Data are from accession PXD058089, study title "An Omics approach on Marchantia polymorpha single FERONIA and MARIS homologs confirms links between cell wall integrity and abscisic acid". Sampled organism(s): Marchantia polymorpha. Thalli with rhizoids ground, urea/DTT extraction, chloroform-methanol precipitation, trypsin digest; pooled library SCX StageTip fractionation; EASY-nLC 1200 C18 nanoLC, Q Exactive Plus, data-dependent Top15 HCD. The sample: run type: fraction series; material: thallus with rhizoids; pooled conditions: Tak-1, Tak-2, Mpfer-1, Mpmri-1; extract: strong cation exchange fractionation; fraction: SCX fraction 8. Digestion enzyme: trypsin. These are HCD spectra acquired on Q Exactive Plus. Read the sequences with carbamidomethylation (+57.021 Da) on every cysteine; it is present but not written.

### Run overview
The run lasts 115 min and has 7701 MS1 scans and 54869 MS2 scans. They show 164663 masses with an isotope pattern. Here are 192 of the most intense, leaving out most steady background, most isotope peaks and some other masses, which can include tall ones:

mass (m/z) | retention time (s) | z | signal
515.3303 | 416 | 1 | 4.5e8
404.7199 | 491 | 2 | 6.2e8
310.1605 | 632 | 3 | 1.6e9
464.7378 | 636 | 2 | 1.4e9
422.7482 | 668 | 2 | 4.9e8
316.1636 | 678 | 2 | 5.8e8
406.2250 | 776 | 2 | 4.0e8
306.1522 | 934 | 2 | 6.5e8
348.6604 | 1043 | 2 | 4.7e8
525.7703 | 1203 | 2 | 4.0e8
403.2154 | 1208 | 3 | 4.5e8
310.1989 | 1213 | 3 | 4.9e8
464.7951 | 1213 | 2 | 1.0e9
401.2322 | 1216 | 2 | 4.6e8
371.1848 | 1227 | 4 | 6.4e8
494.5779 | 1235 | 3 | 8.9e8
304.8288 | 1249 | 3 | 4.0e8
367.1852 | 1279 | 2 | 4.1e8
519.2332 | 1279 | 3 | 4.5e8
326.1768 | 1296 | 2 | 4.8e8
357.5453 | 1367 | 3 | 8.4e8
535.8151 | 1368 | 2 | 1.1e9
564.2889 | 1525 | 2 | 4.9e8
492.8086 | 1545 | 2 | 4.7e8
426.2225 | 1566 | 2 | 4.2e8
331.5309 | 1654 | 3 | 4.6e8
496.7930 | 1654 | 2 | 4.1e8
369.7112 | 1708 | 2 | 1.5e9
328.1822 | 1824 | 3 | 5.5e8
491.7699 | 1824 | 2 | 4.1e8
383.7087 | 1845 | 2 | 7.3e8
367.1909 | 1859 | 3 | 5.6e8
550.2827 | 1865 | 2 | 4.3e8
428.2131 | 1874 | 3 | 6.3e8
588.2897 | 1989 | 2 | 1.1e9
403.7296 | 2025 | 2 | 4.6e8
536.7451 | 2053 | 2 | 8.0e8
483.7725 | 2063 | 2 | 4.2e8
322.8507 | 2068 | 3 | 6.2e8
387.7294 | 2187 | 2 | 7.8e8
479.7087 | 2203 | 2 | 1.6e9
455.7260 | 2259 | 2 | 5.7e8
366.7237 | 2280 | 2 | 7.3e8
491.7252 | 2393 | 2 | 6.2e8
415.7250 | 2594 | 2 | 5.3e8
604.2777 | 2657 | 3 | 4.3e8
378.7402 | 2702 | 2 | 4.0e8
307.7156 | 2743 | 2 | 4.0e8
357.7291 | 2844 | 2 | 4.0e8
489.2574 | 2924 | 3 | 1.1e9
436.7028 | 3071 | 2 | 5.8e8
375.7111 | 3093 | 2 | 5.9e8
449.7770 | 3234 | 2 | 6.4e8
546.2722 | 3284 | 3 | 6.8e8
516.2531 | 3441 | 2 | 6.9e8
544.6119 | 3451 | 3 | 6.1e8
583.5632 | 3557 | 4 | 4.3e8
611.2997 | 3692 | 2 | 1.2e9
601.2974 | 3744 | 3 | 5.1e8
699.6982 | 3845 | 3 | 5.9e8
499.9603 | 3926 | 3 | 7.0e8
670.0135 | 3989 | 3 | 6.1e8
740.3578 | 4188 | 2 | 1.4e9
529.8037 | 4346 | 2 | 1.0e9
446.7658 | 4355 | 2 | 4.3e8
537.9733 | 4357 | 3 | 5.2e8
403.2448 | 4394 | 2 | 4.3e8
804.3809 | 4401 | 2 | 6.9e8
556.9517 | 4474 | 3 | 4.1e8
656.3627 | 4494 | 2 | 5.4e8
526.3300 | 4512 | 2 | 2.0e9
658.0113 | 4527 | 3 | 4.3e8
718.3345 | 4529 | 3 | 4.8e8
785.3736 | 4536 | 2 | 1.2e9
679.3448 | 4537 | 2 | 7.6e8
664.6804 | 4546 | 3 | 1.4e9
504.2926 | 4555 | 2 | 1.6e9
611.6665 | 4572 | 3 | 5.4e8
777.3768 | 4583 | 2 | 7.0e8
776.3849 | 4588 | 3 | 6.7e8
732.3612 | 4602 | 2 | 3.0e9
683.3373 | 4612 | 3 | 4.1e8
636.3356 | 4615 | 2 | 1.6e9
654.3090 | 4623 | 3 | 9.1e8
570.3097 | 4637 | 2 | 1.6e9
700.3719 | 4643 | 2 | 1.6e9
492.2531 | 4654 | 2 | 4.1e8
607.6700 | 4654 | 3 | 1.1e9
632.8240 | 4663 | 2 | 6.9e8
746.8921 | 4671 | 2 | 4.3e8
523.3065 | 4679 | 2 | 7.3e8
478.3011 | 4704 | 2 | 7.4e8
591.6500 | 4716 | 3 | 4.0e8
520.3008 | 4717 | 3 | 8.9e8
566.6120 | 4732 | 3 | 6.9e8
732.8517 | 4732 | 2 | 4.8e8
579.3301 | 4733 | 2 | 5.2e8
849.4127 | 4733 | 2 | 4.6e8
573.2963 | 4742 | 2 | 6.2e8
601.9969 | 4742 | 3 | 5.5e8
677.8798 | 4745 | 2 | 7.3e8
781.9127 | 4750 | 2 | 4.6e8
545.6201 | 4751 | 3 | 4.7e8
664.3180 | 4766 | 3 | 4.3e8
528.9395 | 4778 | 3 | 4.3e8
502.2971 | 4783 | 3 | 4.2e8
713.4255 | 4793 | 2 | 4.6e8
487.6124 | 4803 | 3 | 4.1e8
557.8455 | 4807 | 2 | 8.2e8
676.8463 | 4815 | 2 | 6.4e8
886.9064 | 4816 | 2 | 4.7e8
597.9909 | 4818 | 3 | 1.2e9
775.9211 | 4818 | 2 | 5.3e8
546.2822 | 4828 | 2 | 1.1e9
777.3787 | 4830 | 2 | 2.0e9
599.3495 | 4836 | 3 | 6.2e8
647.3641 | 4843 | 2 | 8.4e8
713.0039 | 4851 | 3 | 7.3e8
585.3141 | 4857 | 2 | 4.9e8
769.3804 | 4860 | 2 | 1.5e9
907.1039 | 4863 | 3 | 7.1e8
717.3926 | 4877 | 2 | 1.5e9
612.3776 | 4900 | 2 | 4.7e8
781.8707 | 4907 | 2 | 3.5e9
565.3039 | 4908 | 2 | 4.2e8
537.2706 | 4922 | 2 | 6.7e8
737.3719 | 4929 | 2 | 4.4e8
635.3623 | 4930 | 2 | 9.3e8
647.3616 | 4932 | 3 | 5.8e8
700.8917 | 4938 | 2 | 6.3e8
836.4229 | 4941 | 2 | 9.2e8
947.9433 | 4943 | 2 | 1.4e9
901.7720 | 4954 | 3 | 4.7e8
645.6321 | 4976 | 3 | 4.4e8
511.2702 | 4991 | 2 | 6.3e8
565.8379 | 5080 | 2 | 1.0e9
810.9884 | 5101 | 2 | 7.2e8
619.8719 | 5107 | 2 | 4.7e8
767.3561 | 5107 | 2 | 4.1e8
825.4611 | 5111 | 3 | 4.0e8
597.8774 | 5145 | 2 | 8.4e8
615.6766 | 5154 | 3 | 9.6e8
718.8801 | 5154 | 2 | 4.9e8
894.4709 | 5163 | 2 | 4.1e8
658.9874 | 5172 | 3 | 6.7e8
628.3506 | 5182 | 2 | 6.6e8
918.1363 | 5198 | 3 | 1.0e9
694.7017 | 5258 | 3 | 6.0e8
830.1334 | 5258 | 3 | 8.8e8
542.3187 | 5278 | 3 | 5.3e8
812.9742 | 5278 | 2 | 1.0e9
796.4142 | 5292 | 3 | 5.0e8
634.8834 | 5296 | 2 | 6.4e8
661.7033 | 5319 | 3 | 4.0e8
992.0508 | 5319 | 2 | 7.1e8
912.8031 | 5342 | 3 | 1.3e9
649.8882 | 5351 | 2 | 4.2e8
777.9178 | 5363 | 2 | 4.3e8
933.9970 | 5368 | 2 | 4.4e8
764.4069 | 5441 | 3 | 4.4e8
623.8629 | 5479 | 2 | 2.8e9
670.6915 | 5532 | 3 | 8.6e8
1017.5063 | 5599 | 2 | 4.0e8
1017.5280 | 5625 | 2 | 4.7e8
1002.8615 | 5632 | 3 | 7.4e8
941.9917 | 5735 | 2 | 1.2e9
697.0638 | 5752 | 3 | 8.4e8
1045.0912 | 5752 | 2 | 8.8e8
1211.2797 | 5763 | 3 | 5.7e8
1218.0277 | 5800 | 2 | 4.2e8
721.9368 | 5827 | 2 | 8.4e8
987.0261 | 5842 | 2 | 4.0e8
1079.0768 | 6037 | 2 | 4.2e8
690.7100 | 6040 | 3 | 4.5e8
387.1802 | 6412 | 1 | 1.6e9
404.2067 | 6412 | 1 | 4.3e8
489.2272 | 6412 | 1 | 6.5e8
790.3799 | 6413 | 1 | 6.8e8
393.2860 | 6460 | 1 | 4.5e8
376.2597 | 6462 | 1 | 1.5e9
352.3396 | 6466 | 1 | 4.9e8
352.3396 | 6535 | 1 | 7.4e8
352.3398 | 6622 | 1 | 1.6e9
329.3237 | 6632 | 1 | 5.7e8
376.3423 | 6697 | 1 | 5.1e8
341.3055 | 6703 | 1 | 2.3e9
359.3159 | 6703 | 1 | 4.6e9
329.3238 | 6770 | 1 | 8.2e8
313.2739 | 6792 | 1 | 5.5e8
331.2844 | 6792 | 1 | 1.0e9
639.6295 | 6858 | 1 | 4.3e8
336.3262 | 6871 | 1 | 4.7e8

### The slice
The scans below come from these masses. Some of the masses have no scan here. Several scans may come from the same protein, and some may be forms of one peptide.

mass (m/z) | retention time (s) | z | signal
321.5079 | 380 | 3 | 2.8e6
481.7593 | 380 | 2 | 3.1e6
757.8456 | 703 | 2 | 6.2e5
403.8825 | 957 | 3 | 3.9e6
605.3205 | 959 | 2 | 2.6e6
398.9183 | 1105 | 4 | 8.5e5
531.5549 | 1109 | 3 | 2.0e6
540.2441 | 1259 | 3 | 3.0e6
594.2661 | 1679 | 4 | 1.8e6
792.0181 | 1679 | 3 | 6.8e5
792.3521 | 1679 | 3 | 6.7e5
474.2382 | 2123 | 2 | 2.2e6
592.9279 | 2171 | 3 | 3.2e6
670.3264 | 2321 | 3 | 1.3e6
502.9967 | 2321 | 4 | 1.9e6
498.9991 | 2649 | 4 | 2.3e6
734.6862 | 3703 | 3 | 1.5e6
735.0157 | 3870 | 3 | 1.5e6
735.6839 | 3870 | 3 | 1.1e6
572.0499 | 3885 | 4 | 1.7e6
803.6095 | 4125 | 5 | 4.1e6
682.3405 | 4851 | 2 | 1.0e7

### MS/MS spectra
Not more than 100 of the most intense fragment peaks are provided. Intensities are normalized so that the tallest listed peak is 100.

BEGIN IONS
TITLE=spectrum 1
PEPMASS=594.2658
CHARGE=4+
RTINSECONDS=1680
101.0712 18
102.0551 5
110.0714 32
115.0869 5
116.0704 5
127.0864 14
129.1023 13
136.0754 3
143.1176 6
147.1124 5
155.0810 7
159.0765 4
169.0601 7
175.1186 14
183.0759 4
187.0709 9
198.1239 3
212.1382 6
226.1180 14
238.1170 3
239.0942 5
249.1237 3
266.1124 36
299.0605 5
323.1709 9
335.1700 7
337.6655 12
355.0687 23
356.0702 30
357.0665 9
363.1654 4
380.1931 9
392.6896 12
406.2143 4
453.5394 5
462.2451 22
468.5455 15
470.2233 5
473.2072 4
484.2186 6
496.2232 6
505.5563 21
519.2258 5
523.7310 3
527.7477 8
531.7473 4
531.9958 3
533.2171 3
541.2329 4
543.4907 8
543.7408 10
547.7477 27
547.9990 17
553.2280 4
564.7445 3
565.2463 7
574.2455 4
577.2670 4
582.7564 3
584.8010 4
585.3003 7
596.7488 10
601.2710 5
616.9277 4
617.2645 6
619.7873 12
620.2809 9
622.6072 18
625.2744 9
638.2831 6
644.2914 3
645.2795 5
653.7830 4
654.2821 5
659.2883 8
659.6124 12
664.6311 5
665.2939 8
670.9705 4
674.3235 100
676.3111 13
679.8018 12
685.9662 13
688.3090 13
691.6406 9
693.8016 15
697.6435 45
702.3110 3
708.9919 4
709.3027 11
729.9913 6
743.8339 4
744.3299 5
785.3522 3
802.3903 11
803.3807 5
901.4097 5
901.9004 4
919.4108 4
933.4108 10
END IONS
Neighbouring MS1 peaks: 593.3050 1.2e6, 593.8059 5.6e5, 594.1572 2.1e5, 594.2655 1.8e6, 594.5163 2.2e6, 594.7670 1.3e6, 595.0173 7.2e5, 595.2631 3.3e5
Rank 1: EGPPQSM[+15.9949]QQHGGGQHQPDTWR, confident
Protein: BAT2 N-terminal domain-containing protein (AXG93_1487s1160, A0A176WN51)
Assignments:
| m/z | ion |
|---|---|
| 101.07 | immonium Q |
| 102.06 | a(1)+ |
| 110.07 | immonium H |
| 127.09 | int. GP-CO |
| 155.08 | int. GP |
| 159.08 | a(2)+ |
| 169.06 | b(2)-H2O+ |
| 175.12 | y(1)+ |
| 187.07 | b(2)+ |
| 198.12 | int. PQ-CO |
| 226.12 | int. PQ |
| 266.11 | b(3)-H2O+ |
| 323.17 | int. PPQ |
| 337.67 | y(5)++ |
| 363.17 | b(4)-H2O+ |
| 380.19 | int. GPPQ |
| 392.69 | y(6)-H2O++ |
| 462.25 | y(3)+ |
| 470.22 | y(7)++ |
| 547.75 | y(19)++++ |
| 548.00 | y(19)++++ iso1 |
| 577.27 | y(4)+ |
| 582.76 | y(10)-NH3++ |
| 619.79 | y(11)++ |
| 622.61 | y(16)+++ |
| 654.28 | b(13)++ |
| 665.29 | y(17)+++ |
| 674.32 | y(5)+ |
| 679.80 | y(12)-NH3++ |
| 688.31 | y(12)++ |
| 697.64 | y(18)+++ |
| 709.30 | b(14)-H2O++ |
| 729.99 | y(19)+++ |
| 743.83 | y(13)-NH3++ |
| 744.33 | y(13)-NH3++ iso1 |
| 785.35 | y(6)-NH3+ |
| 802.39 | y(6)+ |
| 901.41 | y(16)-CH4SO++ |
| 933.41 | y(16)++ |

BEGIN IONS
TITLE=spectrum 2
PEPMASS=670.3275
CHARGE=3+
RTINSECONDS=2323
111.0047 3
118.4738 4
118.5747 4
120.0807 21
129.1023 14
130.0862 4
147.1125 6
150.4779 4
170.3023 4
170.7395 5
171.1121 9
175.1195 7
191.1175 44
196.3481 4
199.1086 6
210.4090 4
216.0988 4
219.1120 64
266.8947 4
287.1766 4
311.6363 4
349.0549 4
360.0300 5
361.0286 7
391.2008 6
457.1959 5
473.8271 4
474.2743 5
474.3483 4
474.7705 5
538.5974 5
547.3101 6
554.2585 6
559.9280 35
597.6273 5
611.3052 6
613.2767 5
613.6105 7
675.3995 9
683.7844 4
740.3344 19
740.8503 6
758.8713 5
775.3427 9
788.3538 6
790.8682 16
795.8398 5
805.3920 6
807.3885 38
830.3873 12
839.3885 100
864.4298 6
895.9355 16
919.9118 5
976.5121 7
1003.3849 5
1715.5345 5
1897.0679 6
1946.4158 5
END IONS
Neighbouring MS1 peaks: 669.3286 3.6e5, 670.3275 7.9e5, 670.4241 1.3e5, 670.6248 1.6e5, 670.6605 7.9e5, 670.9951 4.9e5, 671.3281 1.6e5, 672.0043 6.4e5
Rank 1: AFLPTEESEQSDKRPM[+15.9949]K, confident
Protein: BAT2 N-terminal domain-containing protein (AXG93_1487s1160, A0A176WN51)
Assignments:
| m/z | ion |
|---|---|
| 120.08 | immonium F |
| 129.10 | y(1)-H2O+ |
| 130.09 | y(1)-NH3+ |
| 147.11 | y(1)+ |
| 171.11 | int. PT-CO |
| 191.12 | a(2)+ |
| 199.11 | int. PT |
| 216.10 | int. QS |
| 219.11 | b(2)+ |
| 391.20 | y(3)+ |
| 457.20 | int. PTEE |
| 547.31 | y(4)+ |
| 559.93 | y(14)+++ |
| 597.63 | y(15)+++ |
| 611.31 | y(10)++ |
| 675.40 | y(5)+ |
| 740.33 | y(12)++ |
| 758.87 | y(13)-CH4SO++ |
| 790.87 | y(13)++ |
| 807.39 | y(14)-CH4SO++ |
| 830.39 | y(14)-H2O++ |
| 839.39 | y(14)++ |
| 895.94 | y(15)++ |

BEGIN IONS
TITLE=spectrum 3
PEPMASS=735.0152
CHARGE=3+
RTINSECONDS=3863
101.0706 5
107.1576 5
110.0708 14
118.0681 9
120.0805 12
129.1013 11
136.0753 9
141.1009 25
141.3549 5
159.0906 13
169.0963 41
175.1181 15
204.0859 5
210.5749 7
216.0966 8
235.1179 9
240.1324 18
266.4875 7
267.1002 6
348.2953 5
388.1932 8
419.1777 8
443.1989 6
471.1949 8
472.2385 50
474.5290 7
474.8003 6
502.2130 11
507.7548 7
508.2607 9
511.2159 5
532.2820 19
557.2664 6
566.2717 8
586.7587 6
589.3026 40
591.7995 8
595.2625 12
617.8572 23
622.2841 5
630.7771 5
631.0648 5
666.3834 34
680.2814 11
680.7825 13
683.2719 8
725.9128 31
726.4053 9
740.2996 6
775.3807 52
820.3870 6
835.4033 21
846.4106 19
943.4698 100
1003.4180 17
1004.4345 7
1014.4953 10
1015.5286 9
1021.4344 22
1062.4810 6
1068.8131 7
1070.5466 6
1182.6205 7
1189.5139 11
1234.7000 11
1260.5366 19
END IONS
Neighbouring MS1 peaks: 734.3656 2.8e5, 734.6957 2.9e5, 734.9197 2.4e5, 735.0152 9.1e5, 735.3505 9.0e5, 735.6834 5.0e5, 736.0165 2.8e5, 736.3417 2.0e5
Rank 1: FADHPN[+0.9840]GPPSPAAPAWGGAGTAR, fairly confident
Protein: BAT2 N-terminal domain-containing protein (AXG93_1487s1160, A0A176WN51)
Assignments:
| m/z | ion |
|---|---|
| 110.07 | immonium H |
| 120.08 | immonium F |
| 141.10 | int. PA-CO |
| 159.09 | immonium W |
| 169.10 | int. PA |
| 175.12 | y(1)+ |
| 235.12 | int. HP |
| 240.13 | int. PAA |
| 388.19 | y(8)++ |
| 419.18 | b(8)++ |
| 443.20 | a(4)+ |
| 471.19 | b(4)+ |
| 472.24 | y(10)++ |
| 502.21 | b(10)-H2O++ |
| 507.75 | y(11)++ |
| 511.22 | b(10)++ |
| 532.28 | y(6)+ |
| 586.76 | b(12)-NH3++ |
| 589.30 | y(7)+ |
| 591.80 | y(13)++ |
| 595.26 | b(12)++ |
| 630.78 | b(13)++ |
| 683.27 | b(6)+ |
| 740.30 | b(7)+ |
| 775.38 | y(8)+ |
| 846.41 | y(9)+ |
| 943.47 | y(10)+ |
| 1003.42 | b(10)-H2O+ |
| 1014.50 | y(11)+ |
| 1021.43 | b(10)+ |
| 1189.51 | b(12)+ |
| 1260.54 | b(13)+ |

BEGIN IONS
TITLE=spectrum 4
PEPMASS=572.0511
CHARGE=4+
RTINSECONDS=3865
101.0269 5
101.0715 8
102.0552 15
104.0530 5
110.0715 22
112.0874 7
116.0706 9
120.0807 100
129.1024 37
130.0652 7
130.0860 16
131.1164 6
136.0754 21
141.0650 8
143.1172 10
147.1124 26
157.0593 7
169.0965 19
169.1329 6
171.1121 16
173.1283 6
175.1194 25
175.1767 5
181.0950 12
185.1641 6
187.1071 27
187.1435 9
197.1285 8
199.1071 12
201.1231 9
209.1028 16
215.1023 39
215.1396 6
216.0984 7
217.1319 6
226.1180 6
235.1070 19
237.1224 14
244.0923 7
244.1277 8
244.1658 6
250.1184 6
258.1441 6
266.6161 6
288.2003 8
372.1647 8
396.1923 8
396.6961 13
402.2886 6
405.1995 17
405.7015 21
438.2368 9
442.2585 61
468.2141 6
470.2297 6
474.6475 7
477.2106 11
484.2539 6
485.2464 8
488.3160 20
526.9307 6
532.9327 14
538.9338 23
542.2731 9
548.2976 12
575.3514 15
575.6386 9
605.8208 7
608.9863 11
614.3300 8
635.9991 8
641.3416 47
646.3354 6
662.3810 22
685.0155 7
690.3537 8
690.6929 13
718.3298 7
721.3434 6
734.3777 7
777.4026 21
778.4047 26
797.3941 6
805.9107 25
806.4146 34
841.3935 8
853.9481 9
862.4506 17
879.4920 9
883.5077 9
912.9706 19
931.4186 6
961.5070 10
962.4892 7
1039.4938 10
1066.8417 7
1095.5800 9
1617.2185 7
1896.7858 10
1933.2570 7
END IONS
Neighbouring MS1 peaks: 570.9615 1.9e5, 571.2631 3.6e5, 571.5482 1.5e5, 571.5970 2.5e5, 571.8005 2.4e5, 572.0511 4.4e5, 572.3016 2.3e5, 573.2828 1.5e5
Rank 1: VDFPTLGSEKNPDLRPQQNK as its M+2 isotope, confident
Protein: BAT2 N-terminal domain-containing protein (AXG93_1487s1160, A0A176WN51)
Assignments:
| m/z | ion |
|---|---|
| 101.07 | immonium Q |
| 102.06 | immonium E |
| 112.09 | immonium R-NH3 |
| 120.08 | immonium F |
| 129.10 | y(1)-H2O+ |
| 130.09 | y(1)-NH3+ |
| 147.11 | y(1)+ |
| 187.11 | a(2)+ |
| 215.10 | b(2)+ |
| 244.13 | y(2)-NH3+ |
| 258.14 | int. LGS |
| 442.26 | y(7)++ |
| 548.30 | y(9)++ |
| 608.99 | y(16)+++ |
| 614.33 | y(5)+ |
| 641.34 | y(17)+++ |
| 690.35 | y(18)+++ |
| 690.69 | y(18)+++ iso1 |
| 777.40 | y(13)++ |
| 797.39 | y(14)-NH3++ |
| 805.91 | y(14)++ |
| 806.41 | y(14)++ iso1 |
| 853.95 | y(15)-NH3++ |
| 862.45 | y(15)++ |
| 883.51 | y(7)+ |
| 912.97 | y(16)++ |
| 961.51 | y(17)++ |
| 1095.58 | y(9)+ |

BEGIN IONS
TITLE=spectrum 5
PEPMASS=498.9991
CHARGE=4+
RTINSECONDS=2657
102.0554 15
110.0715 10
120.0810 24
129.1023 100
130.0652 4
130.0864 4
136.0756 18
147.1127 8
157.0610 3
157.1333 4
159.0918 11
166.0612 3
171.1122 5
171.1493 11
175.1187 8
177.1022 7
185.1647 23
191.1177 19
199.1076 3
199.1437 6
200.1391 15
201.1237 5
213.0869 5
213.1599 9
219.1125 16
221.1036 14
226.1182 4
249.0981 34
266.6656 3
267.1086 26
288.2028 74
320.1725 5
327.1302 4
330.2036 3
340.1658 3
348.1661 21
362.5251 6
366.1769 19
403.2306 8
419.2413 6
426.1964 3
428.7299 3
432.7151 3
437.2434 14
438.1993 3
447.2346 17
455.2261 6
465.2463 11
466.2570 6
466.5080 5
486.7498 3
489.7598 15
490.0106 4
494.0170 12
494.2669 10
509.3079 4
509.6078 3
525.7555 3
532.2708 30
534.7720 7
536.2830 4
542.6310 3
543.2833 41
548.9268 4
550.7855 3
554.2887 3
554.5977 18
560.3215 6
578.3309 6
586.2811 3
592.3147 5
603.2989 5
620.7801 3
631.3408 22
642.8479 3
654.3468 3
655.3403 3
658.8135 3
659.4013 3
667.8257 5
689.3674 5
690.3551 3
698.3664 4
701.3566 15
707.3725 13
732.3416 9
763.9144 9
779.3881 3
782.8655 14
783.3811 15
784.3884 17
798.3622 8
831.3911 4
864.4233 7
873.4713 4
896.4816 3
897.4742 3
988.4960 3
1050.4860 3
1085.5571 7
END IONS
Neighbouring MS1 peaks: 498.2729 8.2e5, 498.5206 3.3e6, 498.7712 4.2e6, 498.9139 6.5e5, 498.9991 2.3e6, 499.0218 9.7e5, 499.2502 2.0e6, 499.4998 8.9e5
Relative to scan 2, the neutral mass is about 15.99 Da lighter. The peaks in common include scan 2's b(2)+ and y(1)+. Moved by the same mass, divided by the ion's charge: that scan's y(5)+ to 659.40, y(10)++ to 603.30, y(12)++ to 732.34, y(13)++ to 782.87, y(14)++ to 831.39.
Rank 1: AFLPTEESEQSDKRPMK, fairly confident
Protein: BAT2 N-terminal domain-containing protein (AXG93_1487s1160, A0A176WN51)
Assignments:
| m/z | ion |
|---|---|
| 102.06 | immonium E |
| 120.08 | immonium F |
| 129.10 | y(1)-H2O+ |
| 130.09 | y(1)-NH3+ |
| 147.11 | y(1)+ |
| 191.12 | a(2)+ |
| 219.11 | b(2)+ |
| 330.20 | y(5)++ |
| 486.75 | y(8)-NH3++ |
| 554.60 | y(14)+++ |
| 603.30 | y(10)++ |
| 658.81 | y(11)-H2O++ |
| 659.40 | y(5)+ |
| 667.83 | y(11)++ |
| 732.34 | y(12)++ |
| 782.87 | y(13)++ |
| 831.39 | y(14)++ |
Likely also present: EHVVIEAKPDNKVEDLR (4+), giving y(1)+ 175.12, b(2)+ 267.11, y(2)+ 288.20, b(3)+ 366.18, y(3)+ 403.23, b(4)+ 465.25, y(4)+ 532.27, b(5)+ 578.33, y(5)+ 631.34, b(6)+ 707.37, y(7)+ 873.47, y(9)+ 1085.56

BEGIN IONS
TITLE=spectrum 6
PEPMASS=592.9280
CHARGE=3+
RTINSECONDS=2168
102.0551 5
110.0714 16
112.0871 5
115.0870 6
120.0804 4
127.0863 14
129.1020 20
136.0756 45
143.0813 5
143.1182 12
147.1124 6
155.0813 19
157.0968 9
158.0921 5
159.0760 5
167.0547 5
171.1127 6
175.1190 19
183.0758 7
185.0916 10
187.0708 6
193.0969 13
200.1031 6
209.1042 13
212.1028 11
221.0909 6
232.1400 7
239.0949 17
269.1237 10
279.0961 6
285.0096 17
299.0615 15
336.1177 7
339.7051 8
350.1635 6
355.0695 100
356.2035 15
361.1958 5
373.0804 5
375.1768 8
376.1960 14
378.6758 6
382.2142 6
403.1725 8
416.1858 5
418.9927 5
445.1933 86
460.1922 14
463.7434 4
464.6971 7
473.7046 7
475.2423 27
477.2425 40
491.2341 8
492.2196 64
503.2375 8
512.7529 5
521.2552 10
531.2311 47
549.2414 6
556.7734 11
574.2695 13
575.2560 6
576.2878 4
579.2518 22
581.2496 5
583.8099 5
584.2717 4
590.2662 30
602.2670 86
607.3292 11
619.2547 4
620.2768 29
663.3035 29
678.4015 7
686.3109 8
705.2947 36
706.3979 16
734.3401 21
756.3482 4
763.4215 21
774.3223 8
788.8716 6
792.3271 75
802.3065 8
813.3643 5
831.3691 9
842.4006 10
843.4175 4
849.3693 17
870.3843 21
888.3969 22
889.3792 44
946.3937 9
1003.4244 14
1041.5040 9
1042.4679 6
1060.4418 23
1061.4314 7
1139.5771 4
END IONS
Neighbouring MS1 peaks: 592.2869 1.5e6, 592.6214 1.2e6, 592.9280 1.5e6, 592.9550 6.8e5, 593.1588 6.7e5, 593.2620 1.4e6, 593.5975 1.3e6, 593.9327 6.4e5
Rank 1: EPGHGAAPGGGPSDDNWR, confident
Protein: BAT2 N-terminal domain-containing protein (AXG93_1487s1160, A0A176WN51)
Assignments:
| m/z | ion |
|---|---|
| 102.06 | a(1)+ |
| 110.07 | immonium H |
| 112.09 | immonium R-NH3 |
| 115.09 | int. AA-CO |
| 127.09 | int. PG-CO |
| 143.08 | int. AA |
| 155.08 | int. PG |
| 157.10 | int. PS-CO |
| 158.09 | y(1)-NH3+ |
| 175.12 | y(1)+ |
| 185.09 | int. PS |
| 212.10 | int. PGG |
| 269.12 | int. PGGG |
| 350.16 | b(8)-H2O++ |
| 361.20 | y(2)+ |
| 378.68 | b(9)-H2O++ |
| 403.17 | b(4)-H2O+ |
| 416.19 | b(10)++ |
| 445.19 | y(7)++ |
| 460.19 | b(5)-H2O+ |
| 464.70 | y(8)-H2O++ |
| 473.70 | y(8)++ |
| 475.24 | y(3)+ |
| 491.23 | int. PGHGAA |
| 531.23 | b(6)-H2O+ |
| 549.24 | b(6)+ |
| 579.25 | y(11)++ |
| 590.27 | y(4)+ |
| 602.27 | b(7)-H2O+ |
| 620.28 | b(7)+ |
| 705.29 | y(5)+ |
| 756.35 | b(9)-H2O+ |
| 774.32 | y(6)-H2O+ |
| 792.33 | y(6)+ |
| 813.36 | b(10)-H2O+ |
| 831.37 | b(10)+ |
| 870.38 | b(11)-H2O+ |
| 888.40 | b(11)+ |
| 889.38 | y(7)+ |
| 946.39 | y(8)+ |
| 1003.42 | y(9)+ |
| 1060.44 | y(10)+ |
Likely also present: AQRPPGVGYDAADTGSGR (3+), giving b(2)+ 200.10, y(2)+ 232.14, b(3)+ 356.20, y(4)+ 376.20, y(5)+ 477.24, b(6)+ 607.33, y(7)+ 663.30, b(7)+ 706.40, y(8)+ 734.34, b(8)+ 763.42, y(9)+ 849.37, b(10)+ 1041.50

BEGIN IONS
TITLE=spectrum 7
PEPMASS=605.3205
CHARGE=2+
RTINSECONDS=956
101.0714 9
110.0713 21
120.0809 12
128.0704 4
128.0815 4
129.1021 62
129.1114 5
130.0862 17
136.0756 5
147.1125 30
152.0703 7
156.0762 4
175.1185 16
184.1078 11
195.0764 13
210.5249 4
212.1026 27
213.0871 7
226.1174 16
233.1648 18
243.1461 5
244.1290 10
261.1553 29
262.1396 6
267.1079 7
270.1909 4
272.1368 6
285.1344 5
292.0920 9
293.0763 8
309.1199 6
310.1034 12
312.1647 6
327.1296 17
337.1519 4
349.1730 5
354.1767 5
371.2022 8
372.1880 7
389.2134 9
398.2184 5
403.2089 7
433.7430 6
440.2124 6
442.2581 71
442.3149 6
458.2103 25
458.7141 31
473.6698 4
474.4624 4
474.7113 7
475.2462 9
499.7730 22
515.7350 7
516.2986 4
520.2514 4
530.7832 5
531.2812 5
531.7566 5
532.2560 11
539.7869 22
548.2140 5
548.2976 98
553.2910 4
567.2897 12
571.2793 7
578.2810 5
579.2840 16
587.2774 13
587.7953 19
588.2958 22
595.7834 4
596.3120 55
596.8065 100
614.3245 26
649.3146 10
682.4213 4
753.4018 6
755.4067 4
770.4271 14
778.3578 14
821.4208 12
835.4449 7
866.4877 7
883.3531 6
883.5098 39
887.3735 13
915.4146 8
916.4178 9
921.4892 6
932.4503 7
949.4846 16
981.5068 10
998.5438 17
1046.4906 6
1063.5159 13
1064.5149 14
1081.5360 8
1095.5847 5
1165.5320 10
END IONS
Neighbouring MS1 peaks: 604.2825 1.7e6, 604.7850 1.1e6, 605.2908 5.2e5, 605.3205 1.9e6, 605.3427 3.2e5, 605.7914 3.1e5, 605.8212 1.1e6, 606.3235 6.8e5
Rank 1: NPDLRPQQNK, confident
Protein: BAT2 N-terminal domain-containing protein (AXG93_1487s1160, A0A176WN51)
Assignments:
| m/z | ion |
|---|---|
| 101.07 | immonium Q |
| 129.10 | y(1)-H2O+ |
| 130.09 | y(1)-NH3+ |
| 147.11 | y(1)+ |
| 184.11 | a(2)+ |
| 195.08 | b(2)-NH3+ |
| 212.10 | b(2)+ |
| 213.09 | int. PD |
| 226.12 | int. PQ |
| 243.15 | y(2)-H2O+ |
| 244.13 | y(2)-NH3+ |
| 261.16 | y(2)+ |
| 270.19 | int. LR |
| 309.12 | b(3)-H2O+ |
| 310.10 | b(3)-NH3+ |
| 327.13 | b(3)+ |
| 354.18 | int. PQQ |
| 371.20 | y(3)-H2O+ |
| 372.19 | y(3)-NH3+ |
| 389.21 | y(3)+ |
| 433.74 | y(7)-NH3++ |
| 440.21 | b(4)+ |
| 442.26 | y(7)++ |
| 475.25 | b(8)++ |
| 499.77 | y(8)++ |
| 539.79 | y(9)-NH3++ |
| 548.30 | y(9)++ |
| 579.28 | b(5)-NH3+ |
| 596.31 | b(5)+ |
| 596.81 | p-NH3++ |
| 614.32 | y(5)+ |
| 753.40 | y(6)-NH3+ |
| 770.43 | y(6)+ |
| 821.42 | b(7)+ |
| 866.49 | y(7)-NH3+ |
| 883.51 | y(7)+ |
| 921.49 | a(8)+ |
| 932.45 | b(8)-NH3+ |
| 949.48 | b(8)+ |
| 981.51 | y(8)-NH3+ |
| 998.54 | y(8)+ |
| 1046.49 | b(9)-NH3+ |
| 1063.52 | b(9)+ |
| 1064.51 | b(9)+ iso1 |
| 1095.58 | y(9)+ |

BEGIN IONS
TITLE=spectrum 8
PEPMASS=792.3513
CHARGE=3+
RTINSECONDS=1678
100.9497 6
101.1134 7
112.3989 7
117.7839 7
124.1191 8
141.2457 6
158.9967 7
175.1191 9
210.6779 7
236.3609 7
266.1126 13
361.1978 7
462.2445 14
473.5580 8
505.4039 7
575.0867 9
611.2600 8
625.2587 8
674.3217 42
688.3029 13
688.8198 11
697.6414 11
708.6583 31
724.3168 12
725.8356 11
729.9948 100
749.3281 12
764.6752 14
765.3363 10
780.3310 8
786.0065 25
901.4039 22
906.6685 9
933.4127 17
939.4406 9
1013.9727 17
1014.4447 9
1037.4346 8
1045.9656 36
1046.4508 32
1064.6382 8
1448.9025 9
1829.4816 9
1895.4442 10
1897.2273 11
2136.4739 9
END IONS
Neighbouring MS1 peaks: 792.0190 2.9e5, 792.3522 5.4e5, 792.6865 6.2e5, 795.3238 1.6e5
Rank 1: EGPPQSM[+15.9949]QQHGGGQHQPDTWR as its M+1 isotope, fairly confident
Protein: BAT2 N-terminal domain-containing protein (AXG93_1487s1160, A0A176WN51)
Assignments:
| m/z | ion |
|---|---|
| 175.12 | y(1)+ |
| 266.11 | b(3)-H2O+ |
| 361.20 | y(2)+ |
| 462.24 | y(3)+ |
| 674.32 | y(5)+ |
| 688.30 | y(12)++ |
| 697.64 | y(18)+++ |
| 729.99 | y(19)+++ |
| 786.01 | p-H2O+++ |
| 901.40 | y(16)-CH4SO++ |
| 933.41 | y(16)++ |
| 939.44 | y(7)+ |
| 1037.43 | y(18)-NH3++ |
| 1045.97 | y(18)++ |

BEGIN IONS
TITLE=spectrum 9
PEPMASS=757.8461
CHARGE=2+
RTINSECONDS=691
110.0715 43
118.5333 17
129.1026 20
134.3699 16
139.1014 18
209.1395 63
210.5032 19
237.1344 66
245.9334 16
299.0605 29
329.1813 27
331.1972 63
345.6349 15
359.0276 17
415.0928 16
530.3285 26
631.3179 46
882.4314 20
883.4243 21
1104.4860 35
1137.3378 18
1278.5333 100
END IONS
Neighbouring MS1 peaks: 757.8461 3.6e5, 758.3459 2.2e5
Rank 1: HVSSPSSPSGSDSQR, tentative
Protein: BAT2 N-terminal domain-containing protein (AXG93_1487s1160, A0A176WN51), if the peptide is right
Assignments:
| m/z | ion |
|---|---|
| 110.07 | immonium H |
| 209.14 | a(2)+ |
| 237.13 | b(2)+ |
| 1104.49 | y(11)+ |
| 1278.53 | y(13)+ |

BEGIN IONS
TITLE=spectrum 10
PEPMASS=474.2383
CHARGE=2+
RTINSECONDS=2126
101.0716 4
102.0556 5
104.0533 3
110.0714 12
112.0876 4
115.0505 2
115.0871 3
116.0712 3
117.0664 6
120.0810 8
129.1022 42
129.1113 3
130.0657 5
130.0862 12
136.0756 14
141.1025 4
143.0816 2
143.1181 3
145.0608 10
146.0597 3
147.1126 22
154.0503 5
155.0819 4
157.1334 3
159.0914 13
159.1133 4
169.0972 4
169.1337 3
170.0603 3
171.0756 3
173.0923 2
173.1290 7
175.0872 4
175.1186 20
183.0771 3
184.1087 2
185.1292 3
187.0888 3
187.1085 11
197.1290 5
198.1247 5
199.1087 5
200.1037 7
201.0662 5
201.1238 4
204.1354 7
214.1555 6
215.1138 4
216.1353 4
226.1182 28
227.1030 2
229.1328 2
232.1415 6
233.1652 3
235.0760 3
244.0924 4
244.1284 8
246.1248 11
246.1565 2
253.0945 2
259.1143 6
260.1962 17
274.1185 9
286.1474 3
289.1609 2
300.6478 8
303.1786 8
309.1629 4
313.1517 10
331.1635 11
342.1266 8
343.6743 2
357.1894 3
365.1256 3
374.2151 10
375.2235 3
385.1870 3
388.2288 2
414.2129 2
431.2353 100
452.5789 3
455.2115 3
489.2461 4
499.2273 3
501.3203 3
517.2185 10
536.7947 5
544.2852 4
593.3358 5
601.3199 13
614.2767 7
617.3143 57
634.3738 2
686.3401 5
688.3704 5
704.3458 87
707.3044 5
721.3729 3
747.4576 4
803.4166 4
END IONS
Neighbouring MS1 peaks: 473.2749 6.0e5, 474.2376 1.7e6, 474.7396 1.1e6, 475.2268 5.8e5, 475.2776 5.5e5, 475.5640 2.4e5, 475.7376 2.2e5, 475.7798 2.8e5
Rank 1: GSVSWGAAGR, confident
Protein: BAT2 N-terminal domain-containing protein (AXG93_1487s1160, A0A176WN51)
Assignments:
| m/z | ion |
|---|---|
| 112.09 | immonium R-NH3 |
| 115.09 | int. AA-CO |
| 117.07 | a(2)+ |
| 143.08 | int. AA |
| 145.06 | b(2)+ |
| 159.09 | immonium W |
| 159.11 | int. SV-CO |
| 169.10 | int. SV-H2O |
| 175.12 | y(1)+ |
| 187.11 | int. SV |
| 200.10 | int. GAA |
| 215.11 | y(2)-NH3+ |
| 216.14 | a(3)+ |
| 226.12 | b(3)-H2O+ |
| 232.14 | y(2)+ |
| 244.13 | b(3)+ |
| 246.12 | int. SW-CO |
| 274.12 | int. SW |
| 286.15 | y(3)-NH3+ |
| 300.65 | y(6)-NH3++ |
| 303.18 | y(3)+ |
| 309.16 | y(6)++ |
| 313.15 | b(4)-H2O+ |
| 331.16 | b(4)+ |
| 343.67 | y(7)-H2O++ |
| 357.19 | y(4)-NH3+ |
| 374.22 | y(4)+ |
| 414.21 | y(5)-NH3+ |
| 431.24 | y(5)+ |
| 499.23 | b(5)-H2O+ |
| 617.31 | y(6)+ |
| 686.34 | y(7)-H2O+ |
| 704.35 | y(7)+ |
| 803.42 | y(8)+ |

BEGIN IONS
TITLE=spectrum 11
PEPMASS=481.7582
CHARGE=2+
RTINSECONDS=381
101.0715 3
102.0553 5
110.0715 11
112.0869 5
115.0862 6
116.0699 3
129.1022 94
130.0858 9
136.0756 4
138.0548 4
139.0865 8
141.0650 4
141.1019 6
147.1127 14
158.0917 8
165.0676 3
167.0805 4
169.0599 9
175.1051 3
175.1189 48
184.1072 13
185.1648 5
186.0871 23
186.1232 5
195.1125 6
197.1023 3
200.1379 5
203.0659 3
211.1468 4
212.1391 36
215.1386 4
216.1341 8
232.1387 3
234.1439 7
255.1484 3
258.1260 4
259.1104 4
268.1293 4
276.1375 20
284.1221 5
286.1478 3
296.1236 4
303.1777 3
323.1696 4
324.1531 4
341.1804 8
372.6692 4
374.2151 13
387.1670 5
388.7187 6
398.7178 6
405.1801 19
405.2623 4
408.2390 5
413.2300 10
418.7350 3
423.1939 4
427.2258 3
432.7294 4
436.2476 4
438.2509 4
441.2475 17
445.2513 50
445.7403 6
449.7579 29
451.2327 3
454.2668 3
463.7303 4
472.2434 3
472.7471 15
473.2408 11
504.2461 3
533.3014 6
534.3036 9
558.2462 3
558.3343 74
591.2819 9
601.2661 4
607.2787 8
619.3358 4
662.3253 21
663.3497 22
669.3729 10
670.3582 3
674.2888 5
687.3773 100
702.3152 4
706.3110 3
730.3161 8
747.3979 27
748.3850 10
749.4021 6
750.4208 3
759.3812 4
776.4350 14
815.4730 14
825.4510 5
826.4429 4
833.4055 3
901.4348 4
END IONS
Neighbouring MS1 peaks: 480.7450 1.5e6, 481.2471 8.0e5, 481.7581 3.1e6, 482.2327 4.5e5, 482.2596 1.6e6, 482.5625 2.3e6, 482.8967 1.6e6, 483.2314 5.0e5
Rank 1: M[+15.9949]KEIAAQR, confident
Protein: BAT2 N-terminal domain-containing protein (AXG93_1487s1160, A0A176WN51)
Assignments:
| m/z | ion |
|---|---|
| 101.07 | immonium Q |
| 102.06 | immonium E |
| 112.09 | immonium R-NH3 |
| 158.09 | y(1)-NH3+ |
| 175.12 | y(1)+ |
| 212.14 | b(2)-CH4SO+ |
| 258.13 | b(2)-H2O+ |
| 259.11 | b(2)-NH3+ |
| 276.14 | b(2)+ |
| 286.15 | y(2)-NH3+ |
| 303.18 | y(2)+ |
| 341.18 | b(3)-CH4SO+ |
| 374.22 | y(3)+ |
| 387.17 | b(3)-H2O+ |
| 405.18 | b(3)+ |
| 408.24 | y(7)++ |
| 445.25 | y(4)+ |
| 449.76 | p-CH4SO++ |
| 454.27 | b(4)-CH4SO+ |
| 473.24 | p-NH3++ |
| 558.33 | y(5)+ |
| 669.37 | y(6)-H2O+ |
| 670.36 | y(6)-NH3+ |
| 687.38 | y(6)+ |
| 815.47 | y(7)+ |

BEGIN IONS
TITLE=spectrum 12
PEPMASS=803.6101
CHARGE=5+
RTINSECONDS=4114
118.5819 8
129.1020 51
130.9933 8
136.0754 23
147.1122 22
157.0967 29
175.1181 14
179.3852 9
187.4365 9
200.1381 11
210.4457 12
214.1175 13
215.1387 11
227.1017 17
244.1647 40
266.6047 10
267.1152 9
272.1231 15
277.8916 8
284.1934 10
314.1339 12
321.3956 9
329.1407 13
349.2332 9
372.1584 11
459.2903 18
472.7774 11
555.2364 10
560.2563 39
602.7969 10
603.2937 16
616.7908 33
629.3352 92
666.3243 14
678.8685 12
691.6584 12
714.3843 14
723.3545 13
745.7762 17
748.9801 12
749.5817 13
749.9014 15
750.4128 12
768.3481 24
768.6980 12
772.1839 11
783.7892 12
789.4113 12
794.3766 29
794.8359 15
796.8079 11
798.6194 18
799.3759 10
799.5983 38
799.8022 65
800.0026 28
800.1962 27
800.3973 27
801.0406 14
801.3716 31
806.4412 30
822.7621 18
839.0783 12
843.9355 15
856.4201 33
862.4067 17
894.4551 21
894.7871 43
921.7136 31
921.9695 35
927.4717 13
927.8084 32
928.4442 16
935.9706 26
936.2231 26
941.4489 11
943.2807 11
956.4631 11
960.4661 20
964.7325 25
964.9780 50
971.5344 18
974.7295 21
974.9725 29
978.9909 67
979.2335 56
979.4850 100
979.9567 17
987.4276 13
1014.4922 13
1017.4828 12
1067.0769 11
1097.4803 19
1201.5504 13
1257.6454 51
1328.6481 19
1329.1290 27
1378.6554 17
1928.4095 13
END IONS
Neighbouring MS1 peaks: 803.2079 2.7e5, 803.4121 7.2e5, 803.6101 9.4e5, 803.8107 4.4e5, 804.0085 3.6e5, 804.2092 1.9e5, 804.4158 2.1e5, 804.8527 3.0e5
Rank 1: VGDGPESPHKDIVNTTETGHTEVLAAVPSELKEDSKPK as its M+2 isotope, leaning; or VGDGPESPHKDIVN[+0.9840]TTETGHTEVLAAVPSELKEDSKPK as its M+1 isotope, doubtful
The extra dalton could be deamidation or an isotope peak.
Protein: BAT2 N-terminal domain-containing protein (AXG93_1487s1160, A0A176WN51)
Assignments (first sequence):
| m/z | ion |
|---|---|
| 129.10 | a(2)+ |
| 147.11 | y(1)+ |
| 157.10 | b(2)+ |
| 244.16 | y(2)+ |
| 272.12 | b(3)+ |
| 284.19 | int. VLA |
| 314.13 | int. PES |
| 329.14 | b(4)+ |
| 459.29 | y(4)+ |
| 472.78 | y(8)++ |
| 555.24 | b(6)+ |
| 560.26 | b(11)++ |
| 616.79 | b(12)++ |
| 629.34 | y(11)++ |
| 666.32 | b(13)++ |
| 678.87 | y(12)++ |
| 714.38 | y(13)++ |
| 723.35 | b(14)++ |
| 748.98 | y(35)^5 |
| 749.90 | y(14)++ |
| 799.60 | p-H2O^5 |
| 799.80 | p-NH3^5 |
| 800.00 | p-NH3^5 iso1 |
| 800.20 | p-NH3^5 iso2 |
| 800.40 | p-NH3^5 iso3 |
| 801.04 | b(23)+++ |
| 801.37 | b(23)+++ iso1 |
| 806.44 | y(15)++ |
| 822.76 | y(23)+++ |
| 862.41 | b(25)+++ |
| 894.46 | y(25)+++ |
| 894.79 | y(25)+++ iso1 |
| 927.47 | y(26)+++ |
| 927.81 | y(26)+++ iso1 |
| 1257.65 | y(11)+ |
| 1328.65 | b(26)++ |

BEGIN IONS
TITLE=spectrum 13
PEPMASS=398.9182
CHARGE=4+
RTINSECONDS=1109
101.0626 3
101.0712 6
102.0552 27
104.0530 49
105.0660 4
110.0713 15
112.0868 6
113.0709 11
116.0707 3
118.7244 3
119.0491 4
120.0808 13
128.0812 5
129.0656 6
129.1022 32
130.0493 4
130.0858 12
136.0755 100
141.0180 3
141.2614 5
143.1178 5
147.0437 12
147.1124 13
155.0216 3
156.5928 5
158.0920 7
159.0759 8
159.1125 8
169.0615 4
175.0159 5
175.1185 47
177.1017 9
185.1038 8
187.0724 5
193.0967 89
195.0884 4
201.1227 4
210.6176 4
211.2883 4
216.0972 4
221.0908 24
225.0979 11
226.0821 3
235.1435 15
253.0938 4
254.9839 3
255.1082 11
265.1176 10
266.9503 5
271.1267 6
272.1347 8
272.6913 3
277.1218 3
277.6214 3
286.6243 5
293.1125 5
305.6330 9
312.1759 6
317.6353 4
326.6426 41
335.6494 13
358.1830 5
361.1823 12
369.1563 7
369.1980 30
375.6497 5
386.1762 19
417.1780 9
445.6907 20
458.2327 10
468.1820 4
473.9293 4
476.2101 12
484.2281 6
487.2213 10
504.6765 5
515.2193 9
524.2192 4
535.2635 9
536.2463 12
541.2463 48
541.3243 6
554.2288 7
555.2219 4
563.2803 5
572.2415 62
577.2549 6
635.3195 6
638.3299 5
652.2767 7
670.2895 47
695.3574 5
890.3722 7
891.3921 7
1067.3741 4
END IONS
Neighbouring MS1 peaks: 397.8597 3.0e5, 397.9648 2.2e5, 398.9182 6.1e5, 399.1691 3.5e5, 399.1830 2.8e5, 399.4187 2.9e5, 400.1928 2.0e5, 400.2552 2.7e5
Rank 1: DRNEGMGYEGDGHR, confident
Protein: BAT2 N-terminal domain-containing protein (AXG93_1487s1160, A0A176WN51)
Assignments:
| m/z | ion |
|---|---|
| 102.06 | immonium E |
| 104.05 | immonium M |
| 110.07 | immonium H |
| 112.09 | immonium R-NH3 |
| 136.08 | immonium Y |
| 156.59 | y(2)++ |
| 158.09 | y(1)-NH3+ |
| 159.08 | int. EG-CO |
| 169.06 | int. EG-H2O |
| 175.12 | y(1)+ |
| 185.10 | y(3)++ |
| 187.07 | int. EG |
| 193.10 | int. GY-CO |
| 195.09 | int. GH |
| 221.09 | int. GY |
| 255.11 | b(2)-NH3+ |
| 265.12 | int. YE-CO |
| 271.13 | y(5)++ |
| 272.13 | b(2)+ |
| 277.62 | b(5)-H2O++ |
| 286.62 | b(5)++ |
| 293.11 | int. YE |
| 312.18 | y(2)+ |
| 326.64 | y(6)-H2O++ |
| 335.65 | y(6)++ |
| 358.18 | a(3)+ |
| 369.20 | y(3)+ |
| 386.18 | b(3)+ |
| 417.18 | y(7)++ |
| 445.69 | y(8)++ |
| 484.23 | y(4)+ |
| 487.22 | a(4)+ |
| 515.22 | b(4)+ |
| 524.22 | y(5)-NH3+ |
| 541.25 | y(5)+ |
| 554.23 | b(5)-H2O+ |
| 555.22 | b(10)++ |
| 572.24 | b(5)+ |
| 652.28 | y(6)-H2O+ |
| 670.29 | y(6)+ |
| 890.37 | y(8)+ |

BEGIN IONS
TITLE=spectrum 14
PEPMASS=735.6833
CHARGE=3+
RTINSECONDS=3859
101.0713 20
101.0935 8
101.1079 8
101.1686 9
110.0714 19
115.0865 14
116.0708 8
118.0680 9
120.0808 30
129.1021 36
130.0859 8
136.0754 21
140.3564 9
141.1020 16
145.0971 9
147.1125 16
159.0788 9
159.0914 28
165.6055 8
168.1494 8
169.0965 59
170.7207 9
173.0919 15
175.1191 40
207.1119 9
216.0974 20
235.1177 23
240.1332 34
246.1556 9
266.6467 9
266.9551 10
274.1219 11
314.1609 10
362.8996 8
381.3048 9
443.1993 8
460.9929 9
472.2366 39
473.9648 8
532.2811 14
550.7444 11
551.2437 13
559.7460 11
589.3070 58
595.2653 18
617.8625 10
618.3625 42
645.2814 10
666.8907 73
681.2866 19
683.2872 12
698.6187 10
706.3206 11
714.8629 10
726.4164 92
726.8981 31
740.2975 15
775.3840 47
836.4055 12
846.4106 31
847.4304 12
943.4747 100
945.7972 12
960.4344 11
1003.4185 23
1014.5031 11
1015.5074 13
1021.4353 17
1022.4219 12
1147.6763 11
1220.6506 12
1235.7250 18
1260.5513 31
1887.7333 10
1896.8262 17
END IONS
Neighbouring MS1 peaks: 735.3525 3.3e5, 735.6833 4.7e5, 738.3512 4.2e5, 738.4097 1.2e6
Rank 1: FADHPN[+0.9840]GPPSPAAPAWGGAGTAR as its M+2 isotope, fairly confident
Protein: BAT2 N-terminal domain-containing protein (AXG93_1487s1160, A0A176WN51)
Assignments:
| m/z | ion |
|---|---|
| 110.07 | immonium H |
| 120.08 | immonium F |
| 141.10 | int. PA-CO |
| 145.10 | int. TA-CO |
| 159.09 | immonium W |
| 169.10 | int. PA |
| 173.09 | int. TA |
| 175.12 | y(1)+ |
| 235.12 | int. HP |
| 240.13 | int. PAA |
| 246.16 | y(2)+ |
| 266.65 | y(6)++ |
| 472.24 | y(10)++ |
| 532.28 | y(6)+ |
| 550.74 | b(11)-H2O++ |
| 551.24 | b(11)-NH3++ |
| 559.75 | b(11)++ |
| 589.31 | y(7)+ |
| 595.27 | b(12)++ |
| 683.29 | b(6)+ |
| 706.32 | b(15)-NH3++ |
| 740.30 | b(7)+ |
| 775.38 | y(8)+ |
| 846.41 | y(9)+ |
| 943.47 | y(10)+ |
| 1003.42 | b(10)-H2O+ |
| 1014.50 | y(11)+ |
| 1015.51 | y(11)+ iso1 |
| 1021.44 | b(10)+ |
| 1260.55 | b(13)+ |

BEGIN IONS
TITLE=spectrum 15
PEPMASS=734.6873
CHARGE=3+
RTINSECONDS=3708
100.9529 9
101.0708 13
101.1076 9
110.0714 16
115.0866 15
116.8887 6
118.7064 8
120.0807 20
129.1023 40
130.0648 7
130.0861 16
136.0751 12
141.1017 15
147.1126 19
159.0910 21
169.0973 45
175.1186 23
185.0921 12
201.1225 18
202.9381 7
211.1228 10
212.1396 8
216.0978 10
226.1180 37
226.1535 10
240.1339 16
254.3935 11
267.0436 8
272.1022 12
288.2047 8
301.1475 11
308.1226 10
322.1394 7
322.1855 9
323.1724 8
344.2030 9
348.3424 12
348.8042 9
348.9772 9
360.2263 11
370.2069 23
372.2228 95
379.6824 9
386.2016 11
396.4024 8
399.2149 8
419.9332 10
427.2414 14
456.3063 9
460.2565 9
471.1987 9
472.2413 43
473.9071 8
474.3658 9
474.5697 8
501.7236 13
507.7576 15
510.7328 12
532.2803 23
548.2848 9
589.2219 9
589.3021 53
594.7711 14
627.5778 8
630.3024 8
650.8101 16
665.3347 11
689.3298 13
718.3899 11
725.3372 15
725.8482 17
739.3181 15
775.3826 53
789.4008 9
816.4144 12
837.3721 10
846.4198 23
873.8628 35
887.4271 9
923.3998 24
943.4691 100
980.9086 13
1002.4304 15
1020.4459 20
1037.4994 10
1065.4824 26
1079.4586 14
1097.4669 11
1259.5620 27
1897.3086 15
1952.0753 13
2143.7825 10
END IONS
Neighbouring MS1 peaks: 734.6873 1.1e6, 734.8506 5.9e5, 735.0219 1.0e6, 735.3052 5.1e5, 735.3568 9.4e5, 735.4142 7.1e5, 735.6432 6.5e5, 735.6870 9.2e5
Against scan 3, this peptide measures about 0.98 Da lighter. Shared peaks include that scan's y(1)+, y(6)+, y(7)+, y(8)+, y(9)+, y(10)+, y(10)++ and y(11)++. Moved by the same mass, divided by the ion's charge: scan 3's b(7)+ to 739.32, b(10)+ to 1020.45, b(10)++ to 510.73, b(12)++ to 594.77, b(13)+ to 1259.56.
Rank 1: FADHPNGPPSPAAPAWGGAGTAR, fairly confident
Protein: BAT2 N-terminal domain-containing protein (AXG93_1487s1160, A0A176WN51)
Assignments:
| m/z | ion |
|---|---|
| 110.07 | immonium H |
| 120.08 | immonium F |
| 159.09 | immonium W |
| 175.12 | y(1)+ |
| 240.13 | int. PAA |
| 301.15 | int. AGTA |
| 379.68 | y(8)-NH3++ |
| 471.20 | b(4)+ |
| 472.24 | y(10)++ |
| 501.72 | b(10)-H2O++ |
| 507.76 | y(11)++ |
| 510.73 | b(10)++ |
| 532.28 | y(6)+ |
| 589.30 | y(7)+ |
| 594.77 | b(12)++ |
| 630.30 | b(13)++ |
| 739.32 | b(7)+ |
| 775.38 | y(8)+ |
| 846.42 | y(9)+ |
| 943.47 | y(10)+ |
| 1002.43 | b(10)-H2O+ |
| 1020.45 | b(10)+ |
| 1259.56 | b(13)+ |

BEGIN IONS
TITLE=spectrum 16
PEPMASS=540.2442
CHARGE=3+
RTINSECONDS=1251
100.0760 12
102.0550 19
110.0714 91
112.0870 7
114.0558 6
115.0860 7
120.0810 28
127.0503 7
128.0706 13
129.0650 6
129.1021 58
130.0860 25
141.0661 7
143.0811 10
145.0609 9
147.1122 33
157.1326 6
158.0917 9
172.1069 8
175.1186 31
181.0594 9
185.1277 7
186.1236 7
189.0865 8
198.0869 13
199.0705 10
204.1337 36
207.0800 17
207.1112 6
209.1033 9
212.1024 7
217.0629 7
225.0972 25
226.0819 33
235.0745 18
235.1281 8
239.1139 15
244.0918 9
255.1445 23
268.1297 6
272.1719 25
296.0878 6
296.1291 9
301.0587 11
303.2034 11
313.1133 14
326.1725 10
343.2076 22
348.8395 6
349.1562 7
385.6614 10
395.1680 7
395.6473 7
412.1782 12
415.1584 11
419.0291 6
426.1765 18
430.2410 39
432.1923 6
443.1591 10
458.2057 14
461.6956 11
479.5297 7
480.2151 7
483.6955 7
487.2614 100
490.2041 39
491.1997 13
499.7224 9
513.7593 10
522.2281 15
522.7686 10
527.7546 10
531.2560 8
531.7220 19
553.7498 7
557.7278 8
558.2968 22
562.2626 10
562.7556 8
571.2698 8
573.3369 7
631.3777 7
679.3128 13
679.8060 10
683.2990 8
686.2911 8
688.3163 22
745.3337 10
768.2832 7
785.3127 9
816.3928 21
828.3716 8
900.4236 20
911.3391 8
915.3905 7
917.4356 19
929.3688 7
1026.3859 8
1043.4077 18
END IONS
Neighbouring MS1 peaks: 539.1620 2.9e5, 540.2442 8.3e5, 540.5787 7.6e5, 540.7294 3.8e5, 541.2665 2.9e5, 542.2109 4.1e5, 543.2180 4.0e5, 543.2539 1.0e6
Rank 1: ENSFSHTSGNAGSAPR, confident
Protein: BAT2 N-terminal domain-containing protein (AXG93_1487s1160, A0A176WN51)
Assignments:
| m/z | ion |
|---|---|
| 102.06 | a(1)+ |
| 110.07 | immonium H |
| 112.09 | immonium R-NH3 |
| 120.08 | immonium F |
| 127.05 | int. SG-H2O |
| 129.07 | int. AG |
| 145.06 | int. SG |
| 158.09 | y(1)-NH3+ |
| 172.11 | y(3)++ |
| 175.12 | y(1)+ |
| 189.09 | int. TS |
| 207.11 | y(4)-NH3++ |
| 225.10 | int. SH |
| 226.08 | b(2)-H2O+ |
| 235.13 | y(5)-H2O++ |
| 239.11 | int. HT |
| 244.09 | b(2)+ |
| 255.14 | y(2)-NH3+ |
| 272.17 | y(2)+ |
| 313.11 | b(3)-H2O+ |
| 343.21 | y(3)+ |
| 430.24 | y(4)+ |
| 487.26 | y(5)+ |
| 527.75 | y(11)++ |
| 557.73 | b(11)-H2O++ |
| 558.30 | y(6)+ |
| 562.26 | y(12)-H2O++ |
| 562.76 | y(12)-NH3++ |
| 571.27 | y(12)++ |
| 679.31 | y(14)-H2O++ |
| 679.81 | y(14)-NH3++ |
| 688.32 | y(14)++ |
| 745.33 | y(15)++ |
| 785.31 | b(7)-H2O+ |
| 816.39 | y(9)+ |
| 900.42 | y(10)-NH3+ |
| 917.44 | y(10)+ |
| 929.37 | b(9)-H2O+ |
| 1043.41 | b(10)-H2O+ |

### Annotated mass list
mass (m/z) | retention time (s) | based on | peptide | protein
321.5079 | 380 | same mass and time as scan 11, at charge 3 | M[+15.9949]KEIAAQR | BAT2 N-terminal domain-containing protein (A0A176WN51)
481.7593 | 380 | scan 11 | M[+15.9949]KEIAAQR | BAT2 N-terminal domain-containing protein (A0A176WN51)
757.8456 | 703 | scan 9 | HVSSPSSPSGSDSQR (only a guess) | BAT2 N-terminal domain-containing protein (A0A176WN51), if the peptide is right
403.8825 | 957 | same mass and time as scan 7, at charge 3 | NPDLRPQQNK | BAT2 N-terminal domain-containing protein (A0A176WN51)
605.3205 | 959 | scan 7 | NPDLRPQQNK | BAT2 N-terminal domain-containing protein (A0A176WN51)
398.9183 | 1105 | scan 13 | DRNEGMGYEGDGHR | BAT2 N-terminal domain-containing protein (A0A176WN51)
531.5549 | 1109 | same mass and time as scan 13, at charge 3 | DRNEGMGYEGDGHR | BAT2 N-terminal domain-containing protein (A0A176WN51)
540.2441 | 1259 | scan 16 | ENSFSHTSGNAGSAPR | BAT2 N-terminal domain-containing protein (A0A176WN51)
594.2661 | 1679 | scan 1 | EGPPQSM[+15.9949]QQHGGGQHQPDTWR | BAT2 N-terminal domain-containing protein (A0A176WN51)
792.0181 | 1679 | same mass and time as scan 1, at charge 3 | EGPPQSM[+15.9949]QQHGGGQHQPDTWR | BAT2 N-terminal domain-containing protein (A0A176WN51)
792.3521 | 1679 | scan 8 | EGPPQSM[+15.9949]QQHGGGQHQPDTWR as its M+1 isotope | BAT2 N-terminal domain-containing protein (A0A176WN51)
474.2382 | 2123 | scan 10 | GSVSWGAAGR | BAT2 N-terminal domain-containing protein (A0A176WN51)
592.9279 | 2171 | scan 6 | EPGHGAAPGGGPSDDNWR | BAT2 N-terminal domain-containing protein (A0A176WN51)
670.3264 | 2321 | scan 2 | AFLPTEESEQSDKRPM[+15.9949]K | BAT2 N-terminal domain-containing protein (A0A176WN51)
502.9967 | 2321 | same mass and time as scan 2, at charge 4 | AFLPTEESEQSDKRPM[+15.9949]K | BAT2 N-terminal domain-containing protein (A0A176WN51)
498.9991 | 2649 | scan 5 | AFLPTEESEQSDKRPMK | BAT2 N-terminal domain-containing protein (A0A176WN51)
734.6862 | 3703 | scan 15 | FADHPNGPPSPAAPAWGGAGTAR | BAT2 N-terminal domain-containing protein (A0A176WN51)
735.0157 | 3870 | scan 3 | FADHPN[+0.9840]GPPSPAAPAWGGAGTAR | BAT2 N-terminal domain-containing protein (A0A176WN51)
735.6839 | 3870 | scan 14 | FADHPN[+0.9840]GPPSPAAPAWGGAGTAR as its M+2 isotope | BAT2 N-terminal domain-containing protein (A0A176WN51)
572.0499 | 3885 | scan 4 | VDFPTLGSEKNPDLRPQQNK as its M+2 isotope | BAT2 N-terminal domain-containing protein (A0A176WN51)
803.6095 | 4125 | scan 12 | VGDGPESPHKDIVNTTETGHTEVLAAVPSELKEDSKPK as its M+2 isotope (uncertain) | BAT2 N-terminal domain-containing protein (A0A176WN51)
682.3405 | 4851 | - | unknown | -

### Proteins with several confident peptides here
- Scans 1, 2, 3, 4, 5, 6, 7, 8, 10, 11, 12, 13, 14, 15 and 16: 11 peptides of BAT2 N-terminal domain-containing protein (AXG93_1487s1160, A0A176WN51). These scans cover residues 50-59, 180-202, 222-241, 313-333, 335-352, 514-527, 737-753, 786-801, 873-910 and 991-998 of its 2053 residues. Scan 9 may belong here too.